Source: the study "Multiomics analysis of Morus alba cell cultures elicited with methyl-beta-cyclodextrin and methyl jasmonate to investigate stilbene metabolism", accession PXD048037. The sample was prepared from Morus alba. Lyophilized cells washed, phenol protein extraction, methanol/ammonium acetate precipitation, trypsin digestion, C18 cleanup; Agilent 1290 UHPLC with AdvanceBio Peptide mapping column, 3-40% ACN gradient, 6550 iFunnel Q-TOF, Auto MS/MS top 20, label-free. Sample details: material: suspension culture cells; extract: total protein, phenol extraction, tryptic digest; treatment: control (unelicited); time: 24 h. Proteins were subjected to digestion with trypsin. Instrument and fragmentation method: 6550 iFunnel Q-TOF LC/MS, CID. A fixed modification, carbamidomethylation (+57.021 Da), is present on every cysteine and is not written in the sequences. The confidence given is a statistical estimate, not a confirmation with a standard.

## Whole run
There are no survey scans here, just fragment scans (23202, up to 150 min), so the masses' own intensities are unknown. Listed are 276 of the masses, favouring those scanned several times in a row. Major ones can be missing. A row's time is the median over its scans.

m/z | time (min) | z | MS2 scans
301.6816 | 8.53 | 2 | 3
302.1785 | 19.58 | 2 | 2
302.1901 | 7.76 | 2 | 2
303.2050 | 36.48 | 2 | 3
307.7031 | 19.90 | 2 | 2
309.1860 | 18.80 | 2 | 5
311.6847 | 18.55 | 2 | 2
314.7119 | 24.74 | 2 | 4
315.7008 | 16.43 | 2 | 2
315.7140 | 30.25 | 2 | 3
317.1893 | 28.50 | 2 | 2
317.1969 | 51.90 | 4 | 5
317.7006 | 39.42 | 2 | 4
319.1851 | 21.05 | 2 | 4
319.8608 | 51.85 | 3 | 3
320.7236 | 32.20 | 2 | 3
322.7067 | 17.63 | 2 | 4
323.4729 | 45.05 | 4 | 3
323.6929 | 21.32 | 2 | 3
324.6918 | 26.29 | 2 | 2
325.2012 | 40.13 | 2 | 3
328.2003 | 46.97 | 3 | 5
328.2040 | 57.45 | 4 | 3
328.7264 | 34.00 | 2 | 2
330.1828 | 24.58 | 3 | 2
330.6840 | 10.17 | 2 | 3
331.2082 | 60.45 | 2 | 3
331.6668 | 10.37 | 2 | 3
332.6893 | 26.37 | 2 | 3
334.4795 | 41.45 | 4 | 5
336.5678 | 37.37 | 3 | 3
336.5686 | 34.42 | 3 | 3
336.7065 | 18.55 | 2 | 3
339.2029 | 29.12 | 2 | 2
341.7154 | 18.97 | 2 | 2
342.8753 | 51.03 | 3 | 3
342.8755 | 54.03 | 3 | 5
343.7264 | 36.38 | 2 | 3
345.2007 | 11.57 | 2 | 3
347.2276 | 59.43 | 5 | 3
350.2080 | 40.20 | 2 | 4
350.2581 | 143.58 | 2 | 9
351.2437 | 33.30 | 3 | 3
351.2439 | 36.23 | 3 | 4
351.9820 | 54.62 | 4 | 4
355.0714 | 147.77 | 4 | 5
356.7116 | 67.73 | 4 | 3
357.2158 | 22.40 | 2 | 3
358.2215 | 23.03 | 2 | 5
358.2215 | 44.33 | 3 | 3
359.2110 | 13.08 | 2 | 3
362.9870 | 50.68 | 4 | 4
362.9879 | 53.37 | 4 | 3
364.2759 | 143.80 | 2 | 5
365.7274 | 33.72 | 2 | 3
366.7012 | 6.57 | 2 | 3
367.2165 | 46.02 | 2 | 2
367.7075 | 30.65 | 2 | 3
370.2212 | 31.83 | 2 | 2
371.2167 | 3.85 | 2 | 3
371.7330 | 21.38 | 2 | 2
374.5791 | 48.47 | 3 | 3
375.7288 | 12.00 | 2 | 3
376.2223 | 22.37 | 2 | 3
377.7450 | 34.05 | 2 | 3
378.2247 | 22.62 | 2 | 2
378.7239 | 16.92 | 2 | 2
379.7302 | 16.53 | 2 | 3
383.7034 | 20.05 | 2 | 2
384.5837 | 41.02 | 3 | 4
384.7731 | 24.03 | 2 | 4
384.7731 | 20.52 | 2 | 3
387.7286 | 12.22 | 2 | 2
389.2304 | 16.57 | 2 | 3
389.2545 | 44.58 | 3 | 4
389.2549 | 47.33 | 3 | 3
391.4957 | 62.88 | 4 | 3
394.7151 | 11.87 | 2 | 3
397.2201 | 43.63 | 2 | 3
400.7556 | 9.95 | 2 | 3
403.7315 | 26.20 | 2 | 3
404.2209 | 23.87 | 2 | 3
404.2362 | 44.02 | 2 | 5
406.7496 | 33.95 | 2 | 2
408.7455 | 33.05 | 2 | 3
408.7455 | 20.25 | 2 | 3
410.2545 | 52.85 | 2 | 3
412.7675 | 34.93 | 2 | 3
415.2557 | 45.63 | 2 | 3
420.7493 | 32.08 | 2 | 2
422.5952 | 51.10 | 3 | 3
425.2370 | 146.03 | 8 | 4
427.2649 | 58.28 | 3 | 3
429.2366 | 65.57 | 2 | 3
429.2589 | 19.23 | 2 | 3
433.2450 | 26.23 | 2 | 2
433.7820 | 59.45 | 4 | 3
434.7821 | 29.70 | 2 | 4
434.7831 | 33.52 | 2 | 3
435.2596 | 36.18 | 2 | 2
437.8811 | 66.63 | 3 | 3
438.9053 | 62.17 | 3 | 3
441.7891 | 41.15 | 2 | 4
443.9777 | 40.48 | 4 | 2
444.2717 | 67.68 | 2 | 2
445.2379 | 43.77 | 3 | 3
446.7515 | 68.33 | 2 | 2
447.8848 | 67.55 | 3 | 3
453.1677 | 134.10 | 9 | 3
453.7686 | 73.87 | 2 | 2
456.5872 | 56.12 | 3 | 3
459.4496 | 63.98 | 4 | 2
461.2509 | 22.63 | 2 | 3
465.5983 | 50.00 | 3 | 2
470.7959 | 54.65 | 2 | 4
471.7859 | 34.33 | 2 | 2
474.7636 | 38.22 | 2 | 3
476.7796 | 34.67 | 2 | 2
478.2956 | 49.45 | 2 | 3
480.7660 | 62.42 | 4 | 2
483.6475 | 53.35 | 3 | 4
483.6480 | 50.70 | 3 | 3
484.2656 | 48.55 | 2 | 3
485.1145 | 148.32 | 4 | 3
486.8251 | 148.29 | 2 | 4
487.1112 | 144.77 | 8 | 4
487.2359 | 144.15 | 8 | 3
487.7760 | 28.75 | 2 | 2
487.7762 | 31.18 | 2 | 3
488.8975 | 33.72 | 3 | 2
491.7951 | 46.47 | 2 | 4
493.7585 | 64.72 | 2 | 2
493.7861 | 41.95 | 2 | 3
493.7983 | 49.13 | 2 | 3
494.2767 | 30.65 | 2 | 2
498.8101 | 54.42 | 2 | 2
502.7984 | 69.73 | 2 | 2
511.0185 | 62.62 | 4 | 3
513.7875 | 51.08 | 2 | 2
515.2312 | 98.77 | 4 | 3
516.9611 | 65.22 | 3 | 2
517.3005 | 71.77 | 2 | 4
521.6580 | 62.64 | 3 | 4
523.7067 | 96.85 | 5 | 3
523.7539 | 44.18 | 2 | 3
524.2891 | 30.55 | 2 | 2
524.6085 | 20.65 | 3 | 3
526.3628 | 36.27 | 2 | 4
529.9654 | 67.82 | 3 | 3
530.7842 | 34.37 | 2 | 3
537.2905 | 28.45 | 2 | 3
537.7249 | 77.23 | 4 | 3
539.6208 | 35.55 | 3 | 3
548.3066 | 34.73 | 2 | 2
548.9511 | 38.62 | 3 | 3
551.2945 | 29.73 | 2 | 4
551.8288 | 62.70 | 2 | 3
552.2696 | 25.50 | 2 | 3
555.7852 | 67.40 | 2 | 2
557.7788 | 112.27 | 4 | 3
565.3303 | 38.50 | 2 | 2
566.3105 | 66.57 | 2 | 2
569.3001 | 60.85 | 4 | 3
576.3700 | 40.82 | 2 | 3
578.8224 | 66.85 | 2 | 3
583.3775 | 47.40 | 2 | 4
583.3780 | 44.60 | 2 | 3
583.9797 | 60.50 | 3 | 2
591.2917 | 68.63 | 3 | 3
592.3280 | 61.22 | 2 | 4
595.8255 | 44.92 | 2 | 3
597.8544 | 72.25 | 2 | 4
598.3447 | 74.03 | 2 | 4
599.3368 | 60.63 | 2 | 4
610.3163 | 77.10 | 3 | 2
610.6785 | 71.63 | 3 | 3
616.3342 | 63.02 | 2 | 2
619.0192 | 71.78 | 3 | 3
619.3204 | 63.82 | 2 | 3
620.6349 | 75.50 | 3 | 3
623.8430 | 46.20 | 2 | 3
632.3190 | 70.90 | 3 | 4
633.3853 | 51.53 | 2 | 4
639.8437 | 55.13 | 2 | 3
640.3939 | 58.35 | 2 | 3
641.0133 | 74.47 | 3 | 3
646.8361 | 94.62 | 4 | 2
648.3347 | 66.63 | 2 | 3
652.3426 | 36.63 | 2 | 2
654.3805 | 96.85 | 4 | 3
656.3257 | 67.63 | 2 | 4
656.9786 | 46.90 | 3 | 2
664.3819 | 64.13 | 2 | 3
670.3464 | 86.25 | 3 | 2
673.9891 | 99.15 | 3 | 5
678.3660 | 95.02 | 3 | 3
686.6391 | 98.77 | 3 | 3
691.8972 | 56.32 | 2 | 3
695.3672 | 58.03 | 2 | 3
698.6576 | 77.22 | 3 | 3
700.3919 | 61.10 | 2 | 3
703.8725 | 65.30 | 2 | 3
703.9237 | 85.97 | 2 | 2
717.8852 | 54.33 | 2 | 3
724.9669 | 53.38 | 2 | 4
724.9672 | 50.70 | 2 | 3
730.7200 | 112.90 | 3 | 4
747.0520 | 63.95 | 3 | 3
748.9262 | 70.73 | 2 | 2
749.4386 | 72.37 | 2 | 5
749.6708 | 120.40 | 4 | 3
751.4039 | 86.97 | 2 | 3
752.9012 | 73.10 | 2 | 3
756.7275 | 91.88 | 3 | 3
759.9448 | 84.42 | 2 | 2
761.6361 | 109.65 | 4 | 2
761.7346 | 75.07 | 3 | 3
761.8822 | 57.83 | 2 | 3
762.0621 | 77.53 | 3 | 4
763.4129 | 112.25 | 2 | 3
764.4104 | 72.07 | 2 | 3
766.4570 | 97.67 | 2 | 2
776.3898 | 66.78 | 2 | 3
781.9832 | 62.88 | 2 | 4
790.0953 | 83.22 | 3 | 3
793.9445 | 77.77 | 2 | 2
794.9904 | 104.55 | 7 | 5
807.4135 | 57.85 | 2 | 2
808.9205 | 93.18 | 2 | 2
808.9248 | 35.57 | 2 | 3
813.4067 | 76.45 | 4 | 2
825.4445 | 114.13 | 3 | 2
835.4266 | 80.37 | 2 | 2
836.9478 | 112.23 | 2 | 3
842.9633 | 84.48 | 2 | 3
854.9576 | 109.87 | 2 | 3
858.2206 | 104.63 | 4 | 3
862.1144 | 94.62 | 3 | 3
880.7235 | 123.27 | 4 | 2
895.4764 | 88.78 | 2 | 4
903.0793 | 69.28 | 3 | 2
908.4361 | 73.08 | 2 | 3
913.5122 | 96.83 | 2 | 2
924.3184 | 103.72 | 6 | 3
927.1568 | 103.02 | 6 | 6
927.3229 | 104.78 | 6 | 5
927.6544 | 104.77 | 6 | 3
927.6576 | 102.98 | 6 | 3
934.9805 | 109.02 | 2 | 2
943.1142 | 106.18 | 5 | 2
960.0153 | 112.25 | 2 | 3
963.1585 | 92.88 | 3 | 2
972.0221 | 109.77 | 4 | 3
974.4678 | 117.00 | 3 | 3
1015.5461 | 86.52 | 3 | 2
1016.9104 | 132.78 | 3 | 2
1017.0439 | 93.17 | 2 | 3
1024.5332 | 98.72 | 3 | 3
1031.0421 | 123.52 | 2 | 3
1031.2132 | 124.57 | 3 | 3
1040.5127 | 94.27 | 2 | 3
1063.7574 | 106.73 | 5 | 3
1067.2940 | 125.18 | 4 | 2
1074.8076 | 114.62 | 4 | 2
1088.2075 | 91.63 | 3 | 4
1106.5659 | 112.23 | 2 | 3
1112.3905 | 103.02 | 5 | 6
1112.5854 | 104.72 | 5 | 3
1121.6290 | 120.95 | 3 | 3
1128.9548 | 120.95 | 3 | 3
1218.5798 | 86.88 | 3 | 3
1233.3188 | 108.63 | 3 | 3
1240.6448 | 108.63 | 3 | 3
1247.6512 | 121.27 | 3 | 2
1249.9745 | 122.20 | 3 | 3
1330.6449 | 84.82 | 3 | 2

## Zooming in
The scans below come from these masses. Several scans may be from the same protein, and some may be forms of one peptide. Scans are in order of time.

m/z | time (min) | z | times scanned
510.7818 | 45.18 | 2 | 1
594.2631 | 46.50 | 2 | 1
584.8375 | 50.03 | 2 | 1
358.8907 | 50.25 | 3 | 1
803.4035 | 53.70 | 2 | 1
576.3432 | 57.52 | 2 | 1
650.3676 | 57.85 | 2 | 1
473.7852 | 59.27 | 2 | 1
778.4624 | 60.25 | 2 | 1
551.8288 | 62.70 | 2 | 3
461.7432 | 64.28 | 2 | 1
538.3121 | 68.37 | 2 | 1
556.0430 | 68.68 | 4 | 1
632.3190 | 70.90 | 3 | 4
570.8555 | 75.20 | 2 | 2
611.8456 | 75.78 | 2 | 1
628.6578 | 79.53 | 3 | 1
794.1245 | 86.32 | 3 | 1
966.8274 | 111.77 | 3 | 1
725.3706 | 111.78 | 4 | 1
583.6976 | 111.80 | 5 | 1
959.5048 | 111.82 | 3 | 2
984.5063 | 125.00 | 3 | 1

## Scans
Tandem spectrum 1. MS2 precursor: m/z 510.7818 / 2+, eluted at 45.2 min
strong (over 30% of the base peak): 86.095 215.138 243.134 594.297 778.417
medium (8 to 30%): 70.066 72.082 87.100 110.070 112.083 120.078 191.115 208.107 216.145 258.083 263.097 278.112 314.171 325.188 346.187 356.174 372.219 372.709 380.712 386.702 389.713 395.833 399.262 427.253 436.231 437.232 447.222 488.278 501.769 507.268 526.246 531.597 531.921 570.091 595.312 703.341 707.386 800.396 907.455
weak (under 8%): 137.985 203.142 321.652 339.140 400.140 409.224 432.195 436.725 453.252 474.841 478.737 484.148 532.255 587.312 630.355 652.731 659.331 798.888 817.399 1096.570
Proposed sequence: LEALSAGGFR
Confidence: strong
Matched peaks: [(86.095, "immonium L/I"), (778.417, "y8"), (215.138, "a2"), (243.134, "b2"), (594.297, "y6"), (314.171, "b3"), (427.253, "b4"), (707.386, "y7"), (507.268, "y5"), (907.455, "y9"), (399.262, "a4"), (120.078, "immonium F"), (389.713, "y8(2+)"), (501.769, "prec-18(2+)"), (436.231, "y4"), (380.712, "y8-18(2+)")]

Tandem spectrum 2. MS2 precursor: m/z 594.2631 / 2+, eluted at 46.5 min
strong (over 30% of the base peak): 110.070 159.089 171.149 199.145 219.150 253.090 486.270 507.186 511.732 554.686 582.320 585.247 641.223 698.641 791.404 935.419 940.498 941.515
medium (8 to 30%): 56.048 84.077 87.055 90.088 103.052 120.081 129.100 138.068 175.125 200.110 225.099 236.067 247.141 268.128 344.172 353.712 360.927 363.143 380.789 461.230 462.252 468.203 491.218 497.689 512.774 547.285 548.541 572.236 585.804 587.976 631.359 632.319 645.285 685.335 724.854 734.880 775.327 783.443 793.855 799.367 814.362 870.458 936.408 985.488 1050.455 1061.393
Proposed sequence: HDQMEWWR
Confidence: strong
Matched peaks: [(253.090, "b2"), (110.070, "immonium H"), (641.223, "b5"), (585.247, "prec-18(2+)"), (159.089, "immonium W"), (935.419, "y6"), (363.143, "b3-18"), (225.099, "a2"), (547.285, "y3"), (1050.455, "y7"), (344.172, "y2-17")]

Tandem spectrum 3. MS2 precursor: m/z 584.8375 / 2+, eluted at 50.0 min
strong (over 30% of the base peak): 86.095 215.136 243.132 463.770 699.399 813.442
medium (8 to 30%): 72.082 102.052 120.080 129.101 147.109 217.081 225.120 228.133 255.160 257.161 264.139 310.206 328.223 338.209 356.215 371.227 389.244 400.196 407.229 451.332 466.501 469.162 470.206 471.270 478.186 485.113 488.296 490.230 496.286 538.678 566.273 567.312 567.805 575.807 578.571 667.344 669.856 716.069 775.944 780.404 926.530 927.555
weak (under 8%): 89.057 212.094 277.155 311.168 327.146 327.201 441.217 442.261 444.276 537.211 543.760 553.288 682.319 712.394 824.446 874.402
Proposed sequence: ELINPNVEIK
Confidence: strong
Matched peaks: [(86.095, "immonium L/I"), (215.136, "a2"), (699.399, "y6"), (243.132, "b2"), (813.442, "y7"), (463.770, "y8(2+)"), (228.133, "int. IN"), (129.101, "y1-18"), (926.530, "y8"), (72.082, "immonium V"), (567.312, "b5"), (356.215, "b3"), (225.120, "b2-18"), (328.223, "a3"), (407.229, "y7(2+)"), (338.209, "b3-18"), (389.244, "y3"), (371.227, "y3-18"), (311.168, "int. PNV")]

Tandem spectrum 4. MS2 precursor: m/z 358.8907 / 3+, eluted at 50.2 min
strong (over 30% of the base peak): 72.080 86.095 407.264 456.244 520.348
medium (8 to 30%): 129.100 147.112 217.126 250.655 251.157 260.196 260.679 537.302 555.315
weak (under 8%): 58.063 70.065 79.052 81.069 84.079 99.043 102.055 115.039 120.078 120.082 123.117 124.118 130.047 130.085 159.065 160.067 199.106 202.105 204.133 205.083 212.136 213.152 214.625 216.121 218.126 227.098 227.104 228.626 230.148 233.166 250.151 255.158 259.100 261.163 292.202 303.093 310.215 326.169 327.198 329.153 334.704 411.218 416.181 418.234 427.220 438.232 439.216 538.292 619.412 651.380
Proposed sequence: KTPEVIFLK
Confidence: very strong
Matched peaks: [(86.095, "immonium L/I"), (72.080, "immonium V"), (407.264, "y3"), (520.348, "y4"), (456.244, "b4"), (555.315, "b5"), (147.112, "y1"), (260.196, "y2"), (537.302, "b5-18"), (260.679, "y4(2+)"), (129.100, "y1-18"), (326.169, "int. PEV"), (84.079, "immonium K-17"), (70.065, "immonium P"), (204.133, "y3(2+)"), (102.055, "immonium E"), (230.148, "b2"), (310.215, "y5(2+)"), (199.106, "int. TP"), (212.136, "b2-18"), (327.198, "b3"), (120.082, "immonium F"), (228.626, "b4(2+)"), (619.412, "y5"), (538.292, "b5-17"), (227.104, "int. PE"), (438.232, "b4-18"), (130.085, "y1-17"), (334.704, "b6(2+)"), (651.380, "b6-17"), (439.216, "b4-17"), (427.220, "int. TPEV")]

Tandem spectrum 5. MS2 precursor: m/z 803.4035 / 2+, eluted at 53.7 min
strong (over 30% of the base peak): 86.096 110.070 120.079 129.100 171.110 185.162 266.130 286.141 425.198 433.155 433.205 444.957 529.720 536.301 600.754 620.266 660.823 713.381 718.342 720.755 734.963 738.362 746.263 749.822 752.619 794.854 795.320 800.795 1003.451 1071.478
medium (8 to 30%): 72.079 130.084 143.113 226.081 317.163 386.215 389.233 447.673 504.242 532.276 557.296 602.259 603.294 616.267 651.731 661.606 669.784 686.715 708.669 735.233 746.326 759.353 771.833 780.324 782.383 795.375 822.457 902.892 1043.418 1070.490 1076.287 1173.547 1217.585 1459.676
Proposed sequence: AVDFVAHQSDFLEK
Confidence: very strong
Matched peaks: [(433.205, "b4"), (718.342, "y12(2+)"), (660.823, "y11(2+)"), (600.754, "b11-17(2+)"), (286.141, "b3"), (425.198, "y7-17(2+)"), (120.079, "immonium F"), (171.110, "b2"), (536.301, "y4"), (738.362, "y6"), (86.096, "immonium L/I"), (110.070, "immonium H"), (72.079, "immonium V"), (1459.676, "b13"), (130.084, "y1-17"), (532.276, "b5"), (389.233, "y3"), (759.353, "y13-17(2+)"), (1070.490, "b10")]

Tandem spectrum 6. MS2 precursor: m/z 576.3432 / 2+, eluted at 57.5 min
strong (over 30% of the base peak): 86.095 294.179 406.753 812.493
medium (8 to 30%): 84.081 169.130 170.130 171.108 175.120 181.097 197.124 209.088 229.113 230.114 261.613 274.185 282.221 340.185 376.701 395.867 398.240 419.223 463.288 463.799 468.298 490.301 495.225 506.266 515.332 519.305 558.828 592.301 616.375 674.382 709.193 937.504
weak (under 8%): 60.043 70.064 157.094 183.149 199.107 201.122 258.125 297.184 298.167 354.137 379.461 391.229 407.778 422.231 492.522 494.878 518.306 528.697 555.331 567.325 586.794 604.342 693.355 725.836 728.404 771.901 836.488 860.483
Proposed sequence: EPIPVTQLVR
Confidence: very strong
Matched peaks: [(406.753, "y7(2+)"), (86.095, "immonium L/I"), (812.493, "y7"), (616.375, "y5"), (230.114, "int. TQ"), (398.240, "y7-17(2+)"), (175.120, "y1"), (274.185, "y2"), (340.185, "b3"), (463.288, "y8(2+)"), (209.088, "b2-18"), (515.332, "y4"), (419.223, "b4-18"), (518.306, "b5-18"), (70.064, "immonium P"), (199.107, "a2"), (860.483, "b8-18"), (201.122, "int. VT")]

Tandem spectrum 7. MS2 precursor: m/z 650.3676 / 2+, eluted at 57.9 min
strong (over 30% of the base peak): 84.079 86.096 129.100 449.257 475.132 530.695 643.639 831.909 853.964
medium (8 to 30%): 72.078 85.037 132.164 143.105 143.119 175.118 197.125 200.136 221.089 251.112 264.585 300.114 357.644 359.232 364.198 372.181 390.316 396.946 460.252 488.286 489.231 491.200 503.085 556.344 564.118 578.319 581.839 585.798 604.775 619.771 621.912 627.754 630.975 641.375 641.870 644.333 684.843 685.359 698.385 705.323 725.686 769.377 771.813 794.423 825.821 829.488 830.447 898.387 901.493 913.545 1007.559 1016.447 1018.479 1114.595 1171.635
Proposed sequence: KGADVLVEALER
Confidence: very strong
Matched peaks: [(86.096, "immonium L/I"), (72.078, "immonium V"), (829.488, "y7"), (1171.635, "y11"), (372.181, "b4"), (175.118, "y1"), (488.286, "y4"), (698.385, "y6-18"), (1114.595, "y10")]

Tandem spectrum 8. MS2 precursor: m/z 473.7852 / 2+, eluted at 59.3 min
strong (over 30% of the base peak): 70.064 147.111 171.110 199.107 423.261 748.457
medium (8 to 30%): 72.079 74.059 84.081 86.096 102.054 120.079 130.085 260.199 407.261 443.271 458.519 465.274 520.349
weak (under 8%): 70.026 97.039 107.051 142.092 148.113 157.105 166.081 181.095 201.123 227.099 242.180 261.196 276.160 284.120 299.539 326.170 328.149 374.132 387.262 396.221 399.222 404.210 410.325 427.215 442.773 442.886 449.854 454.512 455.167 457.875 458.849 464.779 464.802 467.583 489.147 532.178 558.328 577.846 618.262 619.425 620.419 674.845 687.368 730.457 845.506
Relative to scan 4, the neutral mass is about 128.09 Da lighter. The peaks in common include that scan's y1, y2, y3, y4 and y5. Shifted by that mass: that scan's b3 to 199.107 (b2 here), b4 to 328.149 (b3 here), b5 to 427.215 (b4 here).
Proposed sequence: TPEVIFLK
Confidence: very strong
Matched peaks: [(423.261, "y7(2+)"), (147.111, "y1"), (748.457, "y6"), (199.107, "b2"), (171.110, "a2"), (70.064, "immonium P"), (72.079, "immonium V"), (260.199, "y2"), (520.349, "y4"), (407.261, "y3"), (86.096, "immonium L/I"), (102.054, "immonium E"), (74.059, "a1"), (130.085, "y1-17"), (465.274, "prec-17(2+)"), (84.081, "immonium K-17"), (120.079, "immonium F"), (619.425, "y5"), (427.215, "b4"), (464.779, "prec-18(2+)"), (326.170, "int. PEV"), (328.149, "b3"), (687.368, "b6"), (148.113, "y1 iso1"), (730.457, "y6-18"), (399.222, "a4"), (181.095, "b2-18"), (845.506, "y7")]

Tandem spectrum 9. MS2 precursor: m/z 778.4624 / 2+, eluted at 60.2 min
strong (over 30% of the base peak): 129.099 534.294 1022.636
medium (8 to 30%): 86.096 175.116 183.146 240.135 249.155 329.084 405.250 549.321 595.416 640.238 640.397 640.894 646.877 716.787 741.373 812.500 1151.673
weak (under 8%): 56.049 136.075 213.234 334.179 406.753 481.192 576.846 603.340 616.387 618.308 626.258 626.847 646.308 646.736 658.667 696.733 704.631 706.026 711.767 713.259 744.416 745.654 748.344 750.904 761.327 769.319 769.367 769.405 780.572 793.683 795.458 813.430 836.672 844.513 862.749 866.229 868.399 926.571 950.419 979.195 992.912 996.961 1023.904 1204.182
Relative to scan 6, the neutral mass is about 404.24 Da heavier. Shared peaks include that scan's y1, y5, y7 and y7(2+). Shifted by that mass: that scan's b3 to 744.416 (b6 here).
Proposed sequence: LYKEPIPVTQLVR
Confidence: very strong
Matched peaks: [(1022.636, "y9"), (534.294, "b4"), (1151.673, "y10"), (812.500, "y7"), (405.250, "b3"), (86.096, "immonium L/I"), (640.894, "y11(2+) iso1"), (175.116, "y1"), (640.397, "y11(2+)"), (136.075, "immonium Y"), (406.753, "y7(2+)"), (744.416, "b6"), (795.458, "y7-17"), (616.387, "y5")]

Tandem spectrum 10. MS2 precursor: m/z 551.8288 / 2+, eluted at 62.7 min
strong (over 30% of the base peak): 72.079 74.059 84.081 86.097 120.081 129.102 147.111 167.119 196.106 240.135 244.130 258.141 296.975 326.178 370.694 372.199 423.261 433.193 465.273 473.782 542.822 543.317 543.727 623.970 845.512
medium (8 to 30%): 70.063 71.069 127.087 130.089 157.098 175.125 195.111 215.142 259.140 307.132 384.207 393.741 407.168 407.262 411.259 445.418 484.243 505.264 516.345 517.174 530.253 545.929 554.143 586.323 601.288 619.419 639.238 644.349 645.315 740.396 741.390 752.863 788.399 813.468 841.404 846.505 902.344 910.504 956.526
Proposed sequence: K(+27.99)TPEVIFLK
Confidence: weak
Could also be: (+27.99)-KTPEVIFLK - weak
Matched peaks, assuming the first: [(86.097, "immonium L/I"), (129.102, "a1"), (423.261, "y7(2+)"), (845.512, "y7"), (542.822, "prec-18(2+)"), (240.135, "b2-18"), (120.081, "immonium F"), (258.141, "b2"), (74.059, "immonium T"), (465.273, "y8-17(2+)"), (473.782, "y8(2+)"), (72.079, "immonium V"), (147.111, "y1"), (543.317, "prec-17(2+)"), (84.081, "immonium K-17"), (130.089, "y1-17"), (407.262, "y3"), (619.419, "y5"), (70.063, "immonium P"), (484.243, "b4"), (956.526, "b8"), (586.323, "int. PEVIF")]

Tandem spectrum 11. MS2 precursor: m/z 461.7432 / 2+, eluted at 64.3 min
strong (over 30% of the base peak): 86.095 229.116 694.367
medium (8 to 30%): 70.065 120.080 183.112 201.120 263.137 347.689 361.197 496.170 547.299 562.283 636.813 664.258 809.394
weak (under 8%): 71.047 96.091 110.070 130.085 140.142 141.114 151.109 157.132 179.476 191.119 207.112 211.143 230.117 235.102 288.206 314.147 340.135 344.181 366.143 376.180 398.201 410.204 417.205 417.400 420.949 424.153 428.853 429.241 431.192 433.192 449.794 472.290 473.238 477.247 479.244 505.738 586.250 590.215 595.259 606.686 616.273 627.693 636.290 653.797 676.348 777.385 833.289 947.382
Proposed sequence: LDFSVWR
Confidence: moderate
Matched peaks: [(86.095, "immonium L/I"), (229.116, "b2"), (694.367, "y5"), (120.080, "immonium F"), (809.394, "y6"), (547.299, "y4"), (347.689, "y5(2+)"), (562.283, "b5"), (201.120, "a2"), (361.197, "y2"), (230.117, "b2 iso1"), (676.348, "y5-18"), (376.180, "b3")]

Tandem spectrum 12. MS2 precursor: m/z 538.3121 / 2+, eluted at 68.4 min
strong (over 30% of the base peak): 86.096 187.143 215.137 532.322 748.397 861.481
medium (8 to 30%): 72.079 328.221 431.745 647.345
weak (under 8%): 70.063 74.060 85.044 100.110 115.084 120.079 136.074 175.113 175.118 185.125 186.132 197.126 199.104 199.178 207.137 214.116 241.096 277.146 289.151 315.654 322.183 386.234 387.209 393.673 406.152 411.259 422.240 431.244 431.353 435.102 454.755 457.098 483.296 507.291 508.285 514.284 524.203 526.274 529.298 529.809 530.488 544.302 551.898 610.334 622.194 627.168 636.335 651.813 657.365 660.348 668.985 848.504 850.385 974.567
Proposed sequence: no reliable match

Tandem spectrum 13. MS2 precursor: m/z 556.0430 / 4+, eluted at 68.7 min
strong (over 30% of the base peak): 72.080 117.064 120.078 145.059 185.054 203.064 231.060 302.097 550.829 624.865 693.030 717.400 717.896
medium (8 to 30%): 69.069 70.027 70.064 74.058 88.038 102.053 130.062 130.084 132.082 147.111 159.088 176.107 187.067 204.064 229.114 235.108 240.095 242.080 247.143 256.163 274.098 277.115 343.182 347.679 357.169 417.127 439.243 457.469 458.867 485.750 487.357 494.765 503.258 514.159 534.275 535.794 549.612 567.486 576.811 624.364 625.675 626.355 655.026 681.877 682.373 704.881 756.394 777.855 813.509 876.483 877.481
Proposed sequence: GSDSRPLTGVVFEPFEEVKK
Confidence: strong
Matched peaks: [(72.080, "immonium V"), (117.064, "a2"), (145.059, "b2"), (693.030, "y18(3+)"), (120.078, "immonium F"), (130.084, "y1-17"), (88.038, "immonium D"), (485.750, "b10(2+)"), (70.064, "immonium P"), (102.053, "immonium E"), (242.080, "b3-18"), (503.258, "y8(2+)"), (147.111, "y1"), (877.481, "y7 iso1"), (876.483, "y7"), (576.811, "y9(2+)"), (74.058, "y1(2+)"), (256.163, "int. GVV"), (625.675, "y16(3+)")]

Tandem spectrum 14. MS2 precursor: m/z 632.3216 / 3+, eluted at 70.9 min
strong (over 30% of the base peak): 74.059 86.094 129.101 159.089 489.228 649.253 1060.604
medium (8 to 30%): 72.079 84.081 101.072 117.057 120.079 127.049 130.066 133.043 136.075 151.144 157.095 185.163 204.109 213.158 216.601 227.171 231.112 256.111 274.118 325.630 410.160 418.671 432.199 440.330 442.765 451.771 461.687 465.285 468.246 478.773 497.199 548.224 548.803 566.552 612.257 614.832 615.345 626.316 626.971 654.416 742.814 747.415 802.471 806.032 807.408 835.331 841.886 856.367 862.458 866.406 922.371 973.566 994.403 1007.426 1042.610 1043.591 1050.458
Proposed sequence: KLVVVDFTASWCGPCR
Confidence: strong
Matched peaks: [(649.253, "y5"), (159.089, "immonium W"), (489.228, "y4"), (86.094, "immonium L/I"), (1060.604, "b10"), (74.059, "immonium T"), (922.371, "y7"), (835.331, "y6"), (973.566, "b9"), (432.199, "y3"), (442.765, "b8-18(2+)"), (120.079, "immonium F"), (461.687, "y7(2+)"), (626.316, "prec-18(3+)"), (1043.591, "b10-17"), (72.079, "immonium V"), (654.416, "b6"), (497.199, "y8(2+)"), (185.163, "int. LV-28"), (1042.610, "b10-18"), (614.832, "b11-18(2+)"), (440.330, "b4"), (133.043, "immonium C(cam)"), (216.601, "y3(2+)"), (478.773, "b9-17(2+)"), (84.081, "immonium K-17"), (612.257, "y10-18(2+)"), (451.771, "b8(2+)"), (274.118, "int. SW"), (213.158, "int. LV")]

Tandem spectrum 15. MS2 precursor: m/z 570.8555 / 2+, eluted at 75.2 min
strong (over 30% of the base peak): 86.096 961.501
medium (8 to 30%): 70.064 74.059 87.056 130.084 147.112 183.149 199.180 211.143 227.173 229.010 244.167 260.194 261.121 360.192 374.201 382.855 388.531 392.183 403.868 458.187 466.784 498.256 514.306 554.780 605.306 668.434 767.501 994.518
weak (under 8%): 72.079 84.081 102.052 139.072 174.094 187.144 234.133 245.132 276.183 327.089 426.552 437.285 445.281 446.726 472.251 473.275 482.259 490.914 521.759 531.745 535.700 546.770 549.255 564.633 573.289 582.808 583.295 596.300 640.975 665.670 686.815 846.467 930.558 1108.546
Proposed sequence: unassigned

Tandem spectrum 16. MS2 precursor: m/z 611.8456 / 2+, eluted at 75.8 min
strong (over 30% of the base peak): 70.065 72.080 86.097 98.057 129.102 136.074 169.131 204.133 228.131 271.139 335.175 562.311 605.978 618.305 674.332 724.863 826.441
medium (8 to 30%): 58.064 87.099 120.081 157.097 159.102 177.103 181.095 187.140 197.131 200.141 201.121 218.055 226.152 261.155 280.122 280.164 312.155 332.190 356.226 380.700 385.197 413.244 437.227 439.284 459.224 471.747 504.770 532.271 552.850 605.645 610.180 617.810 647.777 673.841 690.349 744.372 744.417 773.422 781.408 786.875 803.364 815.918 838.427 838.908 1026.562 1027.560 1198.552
Proposed sequence: VPTVSFLFAGGK
Confidence: very strong
Matched peaks: [(562.311, "y11(2+)"), (129.102, "y1-18"), (86.097, "immonium L/I"), (72.080, "immonium V"), (169.131, "a2"), (70.065, "immonium P"), (204.133, "y2"), (826.441, "y8"), (280.164, "b3-18"), (504.770, "y10-18(2+)"), (261.155, "y3"), (197.131, "b2"), (1027.560, "y10 iso1"), (1026.562, "y10"), (744.417, "b7"), (120.081, "immonium F"), (532.271, "int. PTVSF"), (332.190, "y4")]

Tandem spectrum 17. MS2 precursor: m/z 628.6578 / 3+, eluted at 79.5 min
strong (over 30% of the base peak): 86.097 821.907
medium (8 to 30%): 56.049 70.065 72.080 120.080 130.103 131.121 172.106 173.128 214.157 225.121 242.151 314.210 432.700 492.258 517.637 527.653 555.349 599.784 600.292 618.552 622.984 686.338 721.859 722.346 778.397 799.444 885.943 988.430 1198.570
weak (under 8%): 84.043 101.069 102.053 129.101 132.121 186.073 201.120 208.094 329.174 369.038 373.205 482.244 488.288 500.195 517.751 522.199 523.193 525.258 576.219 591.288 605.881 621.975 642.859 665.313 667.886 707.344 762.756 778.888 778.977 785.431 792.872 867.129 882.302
Proposed sequence: LQSILMPLSEFDHPEK
Confidence: very strong
Matched peaks: [(86.097, "immonium L/I"), (821.907, "y14(2+)"), (242.151, "b2"), (622.984, "prec-17(3+)"), (1198.570, "y10"), (120.080, "immonium F"), (225.121, "b2-17"), (778.397, "y13(2+)"), (214.157, "a2"), (721.859, "y12(2+)"), (885.943, "y15(2+)"), (599.784, "y10(2+)"), (492.258, "y4-18"), (988.430, "y8"), (70.065, "immonium P"), (555.349, "b5"), (101.069, "immonium Q"), (129.101, "y1-18"), (84.043, "immonium E-18"), (373.205, "y3"), (665.313, "y11(2+)"), (591.288, "y10-17(2+)")]

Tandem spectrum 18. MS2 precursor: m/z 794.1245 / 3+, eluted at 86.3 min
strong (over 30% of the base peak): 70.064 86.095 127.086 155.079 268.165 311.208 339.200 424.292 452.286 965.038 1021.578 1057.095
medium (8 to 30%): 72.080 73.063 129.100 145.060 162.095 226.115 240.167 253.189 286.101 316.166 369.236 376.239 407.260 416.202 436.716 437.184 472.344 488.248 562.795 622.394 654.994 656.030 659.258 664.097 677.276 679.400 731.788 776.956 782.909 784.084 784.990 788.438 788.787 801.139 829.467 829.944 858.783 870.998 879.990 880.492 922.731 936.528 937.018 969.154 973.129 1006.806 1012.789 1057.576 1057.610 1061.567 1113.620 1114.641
Proposed sequence: GPLAIGITSGASTPDKVVEDVLIK
Confidence: strong
Matched peaks: [(965.038, "y19(2+)"), (1021.578, "y20(2+)"), (268.165, "b3"), (452.286, "b5"), (339.200, "b4"), (1057.095, "y21(2+)"), (155.079, "b2"), (424.292, "a5"), (127.086, "a2"), (70.064, "immonium P"), (311.208, "a4"), (86.095, "immonium L/I"), (880.492, "y17(2+) iso1"), (829.467, "y16(2+)"), (879.990, "y17(2+)"), (72.080, "immonium V"), (472.344, "y4"), (788.438, "prec-17(3+)"), (240.167, "a3"), (1113.620, "y22(2+)"), (145.060, "int. SG"), (936.528, "y18(2+)"), (622.394, "b7")]

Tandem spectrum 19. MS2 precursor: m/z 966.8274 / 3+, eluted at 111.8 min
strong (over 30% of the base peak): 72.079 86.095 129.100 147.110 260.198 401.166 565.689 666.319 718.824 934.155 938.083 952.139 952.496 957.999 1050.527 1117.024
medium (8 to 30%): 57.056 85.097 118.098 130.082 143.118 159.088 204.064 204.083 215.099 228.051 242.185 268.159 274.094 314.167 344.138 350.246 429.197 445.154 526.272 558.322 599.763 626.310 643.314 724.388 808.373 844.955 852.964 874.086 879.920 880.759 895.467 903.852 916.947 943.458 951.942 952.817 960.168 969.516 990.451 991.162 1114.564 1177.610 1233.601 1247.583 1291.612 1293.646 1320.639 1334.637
Proposed sequence: VDVDELKPVAAEWEVEAMPTFLFLK with a sodium ion in place of a proton (+21.982 Da); the site is not settled
Confidence: weak
Matched peaks: [(72.079, "immonium V"), (86.095, "immonium L/I"), (129.100, "y1-18"), (260.198, "y2"), (1050.527, "y18(2+)"), (147.110, "y1"), (429.197, "b4"), (314.167, "b3"), (159.088, "immonium W"), (943.458, "b17-17(2+)"), (1114.564, "y19(2+)"), (215.099, "b2"), (951.942, "b17(2+)"), (242.185, "y2-18"), (916.947, "y15(2+)")]

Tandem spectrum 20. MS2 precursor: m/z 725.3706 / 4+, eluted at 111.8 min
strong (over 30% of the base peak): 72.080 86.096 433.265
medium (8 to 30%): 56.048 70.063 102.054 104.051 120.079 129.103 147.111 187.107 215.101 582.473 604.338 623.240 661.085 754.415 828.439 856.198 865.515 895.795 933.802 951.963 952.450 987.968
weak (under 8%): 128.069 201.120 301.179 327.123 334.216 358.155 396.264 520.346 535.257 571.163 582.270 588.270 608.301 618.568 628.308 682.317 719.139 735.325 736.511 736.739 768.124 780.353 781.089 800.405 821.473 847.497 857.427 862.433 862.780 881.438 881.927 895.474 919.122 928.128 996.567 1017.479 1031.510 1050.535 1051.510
Proposed sequence: VDVDELKPVAAEWEVEAMPTFLFLK plus a sodium ion in place of a proton (+21.982 Da), site not determined
Confidence: strong
Matched peaks: [(72.080, "immonium V"), (86.096, "immonium L/I"), (433.265, "y7(2+)"), (215.101, "b2"), (129.103, "y1-18"), (104.051, "immonium M"), (187.107, "a2"), (70.063, "immonium P"), (865.515, "y7"), (102.054, "immonium E"), (952.450, "y16(2+)"), (951.963, "b17(2+)"), (933.802, "y24(3+)"), (120.079, "immonium F"), (147.111, "y1"), (1050.535, "y18(2+)"), (881.438, "y14(2+)"), (895.474, "y23(3+)"), (396.264, "int. KPVA"), (847.497, "y7-18"), (862.433, "y22(3+)"), (781.089, "y20(3+)"), (1017.479, "b18(2+)"), (334.216, "y5(2+)"), (520.346, "y4"), (996.567, "y8")]

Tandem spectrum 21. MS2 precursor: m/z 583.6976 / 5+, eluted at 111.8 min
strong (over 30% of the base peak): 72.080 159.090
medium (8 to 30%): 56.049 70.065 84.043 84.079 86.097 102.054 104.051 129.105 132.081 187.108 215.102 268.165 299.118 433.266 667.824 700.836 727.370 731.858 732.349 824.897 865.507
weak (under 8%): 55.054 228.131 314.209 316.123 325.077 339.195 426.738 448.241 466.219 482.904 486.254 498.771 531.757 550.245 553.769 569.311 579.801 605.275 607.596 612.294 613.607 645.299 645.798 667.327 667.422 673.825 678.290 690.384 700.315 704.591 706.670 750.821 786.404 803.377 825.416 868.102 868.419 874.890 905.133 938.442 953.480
Proposed sequence: no confident match

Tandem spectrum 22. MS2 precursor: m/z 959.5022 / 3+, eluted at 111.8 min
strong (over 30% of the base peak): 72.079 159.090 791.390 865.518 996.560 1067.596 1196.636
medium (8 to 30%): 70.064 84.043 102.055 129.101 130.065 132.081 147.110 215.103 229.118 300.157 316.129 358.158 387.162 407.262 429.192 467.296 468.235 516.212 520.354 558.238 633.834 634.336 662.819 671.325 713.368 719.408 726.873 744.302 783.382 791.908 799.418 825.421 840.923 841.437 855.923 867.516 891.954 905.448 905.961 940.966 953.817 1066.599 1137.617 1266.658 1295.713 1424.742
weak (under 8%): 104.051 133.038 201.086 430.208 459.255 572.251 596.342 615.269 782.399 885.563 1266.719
Against scan 20, the neutral mass is about 21.97 Da lighter. Recurring here: scan 20's b2, y1, y4, y7 and y8. Shifted by that mass, divided by the ion's charge: that scan's b17(2+) to 940.966.
Proposed sequence: VDVDELKPVAAEWEVEAMPTFLFLK
Confidence: very strong
Matched peaks: [(865.518, "y7"), (159.090, "immonium W"), (791.390, "b14(2+)"), (996.560, "y8"), (1067.596, "y9"), (1196.636, "y10"), (72.079, "immonium V"), (1266.658, "b12"), (129.101, "y1-18"), (840.923, "b15(2+)"), (940.966, "b17(2+)"), (316.129, "int. EW"), (671.325, "b6"), (1295.713, "y11"), (905.448, "b16(2+)"), (726.873, "b13(2+)"), (215.103, "b2"), (102.055, "immonium E"), (147.110, "y1"), (429.192, "b4"), (799.418, "b7"), (300.157, "int. VEA"), (520.354, "y4"), (516.212, "int. AEWE"), (70.064, "immonium P"), (558.238, "b5"), (407.262, "y3"), (905.961, "y15(2+)"), (634.336, "b12(2+) iso1"), (1137.617, "b11"), (229.118, "int. EV"), (358.158, "int. DEL"), (953.817, "prec-17(3+)"), (1424.742, "y12"), (719.408, "int. PTFLFL"), (633.834, "b12(2+)"), (104.051, "immonium M"), (201.086, "int. AE"), (782.399, "b7-17")]

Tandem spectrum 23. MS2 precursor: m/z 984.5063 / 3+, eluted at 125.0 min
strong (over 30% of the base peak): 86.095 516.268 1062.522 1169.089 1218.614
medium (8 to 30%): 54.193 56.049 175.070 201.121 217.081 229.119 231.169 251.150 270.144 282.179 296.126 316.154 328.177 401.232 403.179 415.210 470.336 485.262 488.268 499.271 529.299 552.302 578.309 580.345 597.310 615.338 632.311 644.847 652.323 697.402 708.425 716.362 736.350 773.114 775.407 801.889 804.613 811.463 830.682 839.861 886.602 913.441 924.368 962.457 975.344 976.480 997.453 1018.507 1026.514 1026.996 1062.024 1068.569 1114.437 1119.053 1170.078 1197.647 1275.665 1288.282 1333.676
Proposed sequence: SSLDLVTIAQALHWFDLQNFYDQVK
Confidence: strong
Matched peaks: [(1169.089, "y19(2+)"), (86.095, "immonium L/I"), (1062.522, "y17(2+) iso1"), (1218.614, "y20(2+)"), (516.268, "b5"), (403.179, "b4"), (175.070, "b2"), (962.457, "y15(2+)"), (913.441, "y7"), (270.144, "b3-18"), (1026.514, "y16(2+)"), (1062.024, "y17(2+)"), (615.338, "b6"), (801.889, "y12(2+)"), (488.268, "a5"), (811.463, "b8-18"), (652.323, "y5")]

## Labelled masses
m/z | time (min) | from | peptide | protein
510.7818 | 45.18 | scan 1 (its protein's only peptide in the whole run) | LEALSAGGFR | Adenylyl cyclase-associated protein (W9S8N2) (rests on one peptide)
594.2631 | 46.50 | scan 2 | HDQMEWWR | CS domain-containing protein (W9RP37)
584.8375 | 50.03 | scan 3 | ELINPNVEIK | a variant or close relative of UDP-glucuronate decarboxylase (W9R8F1)
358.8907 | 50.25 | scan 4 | KTPEVIFLK | Thioredoxin H-type 1 (W9S3Z3)
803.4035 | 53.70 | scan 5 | AVDFVAHQSDFLEK | CS domain-containing protein (W9RP37)
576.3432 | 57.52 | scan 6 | EPIPVTQLVR | Proteasome subunit alpha type (W9R4F2)
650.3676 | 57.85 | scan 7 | KGADVLVEALER | Acetolactate synthase (W9R5V6)
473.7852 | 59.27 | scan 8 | TPEVIFLK | Thioredoxin H-type 1 (W9S3Z3)
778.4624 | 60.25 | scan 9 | LYKEPIPVTQLVR | Proteasome subunit alpha type (W9R4F2)
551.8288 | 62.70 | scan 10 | K(+27.99)TPEVIFLK (site uncertain) | Thioredoxin H-type 1 (W9S3Z3)
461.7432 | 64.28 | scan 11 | LDFSVWR (uncertain) | Acetolactate synthase (W9R5V6), if the peptide is right
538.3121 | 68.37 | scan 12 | unknown | -
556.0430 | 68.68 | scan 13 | GSDSRPLTGVVFEPFEEVKK | Ferritin (W9QDL9)
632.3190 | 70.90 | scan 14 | KLVVVDFTASWCGPCR | Thioredoxin H-type 1 (W9S3Z3)
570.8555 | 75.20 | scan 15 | unknown | -
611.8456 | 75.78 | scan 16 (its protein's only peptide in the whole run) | VPTVSFLFAGGK | Aspartic proteinase nepenthesin-1 (W9QRT3) (rests on one peptide)
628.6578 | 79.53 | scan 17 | LQSILMPLSEFDHPEK | Ferritin (W9QDL9)
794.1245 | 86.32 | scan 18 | GPLAIGITSGASTPDKVVEDVLIK | 4-hydroxy-3-methylbut-2-enyl diphosphate reductase (A0A0M4K5E2)
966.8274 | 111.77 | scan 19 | VDVDELKPVAAEWEVEAMPTFLFLK, carrying a sodium ion in place of a proton (+21.982 Da) at an undetermined site (only a guess) | Thioredoxin H-type 1 (W9S3Z3), if the peptide is right
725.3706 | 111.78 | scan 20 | VDVDELKPVAAEWEVEAMPTFLFLK with a sodium ion in place of a proton (+21.982 Da) (unlocalised) | Thioredoxin H-type 1 (W9S3Z3)
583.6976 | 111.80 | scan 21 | unknown | -
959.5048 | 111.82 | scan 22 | VDVDELKPVAAEWEVEAMPTFLFLK | Thioredoxin H-type 1 (W9S3Z3)
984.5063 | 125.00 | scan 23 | SSLDLVTIAQALHWFDLQNFYDQVK | Putative methyltransferase (W9R8K0)

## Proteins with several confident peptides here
- Scans 2 and 5: 2 peptides of CS domain-containing protein (L484_006823, W9RP37, Morus notabilis). These scans cover residues 45-58 and 227-234 of its 310 residues.
- Scans 4, 8, 10, 14, 20 and 22: 4 peptides of Thioredoxin H-type 1 (L484_021898, W9S3Z3, Morus notabilis). These scans cover residues 87-102 and 114-147 of its 174 residues. Scan 19 may belong here too.
- Scans 6 and 9: 2 peptides of Proteasome subunit alpha type (L484_009634, W9R4F2, Morus notabilis). These scans cover residues 100-112 of its 238 residues.
- Scans 13 and 17: 2 peptides of Ferritin (L484_006935, W9QDL9, Morus notabilis). These scans cover residues 51-70 and 158-173 of its 263 residues.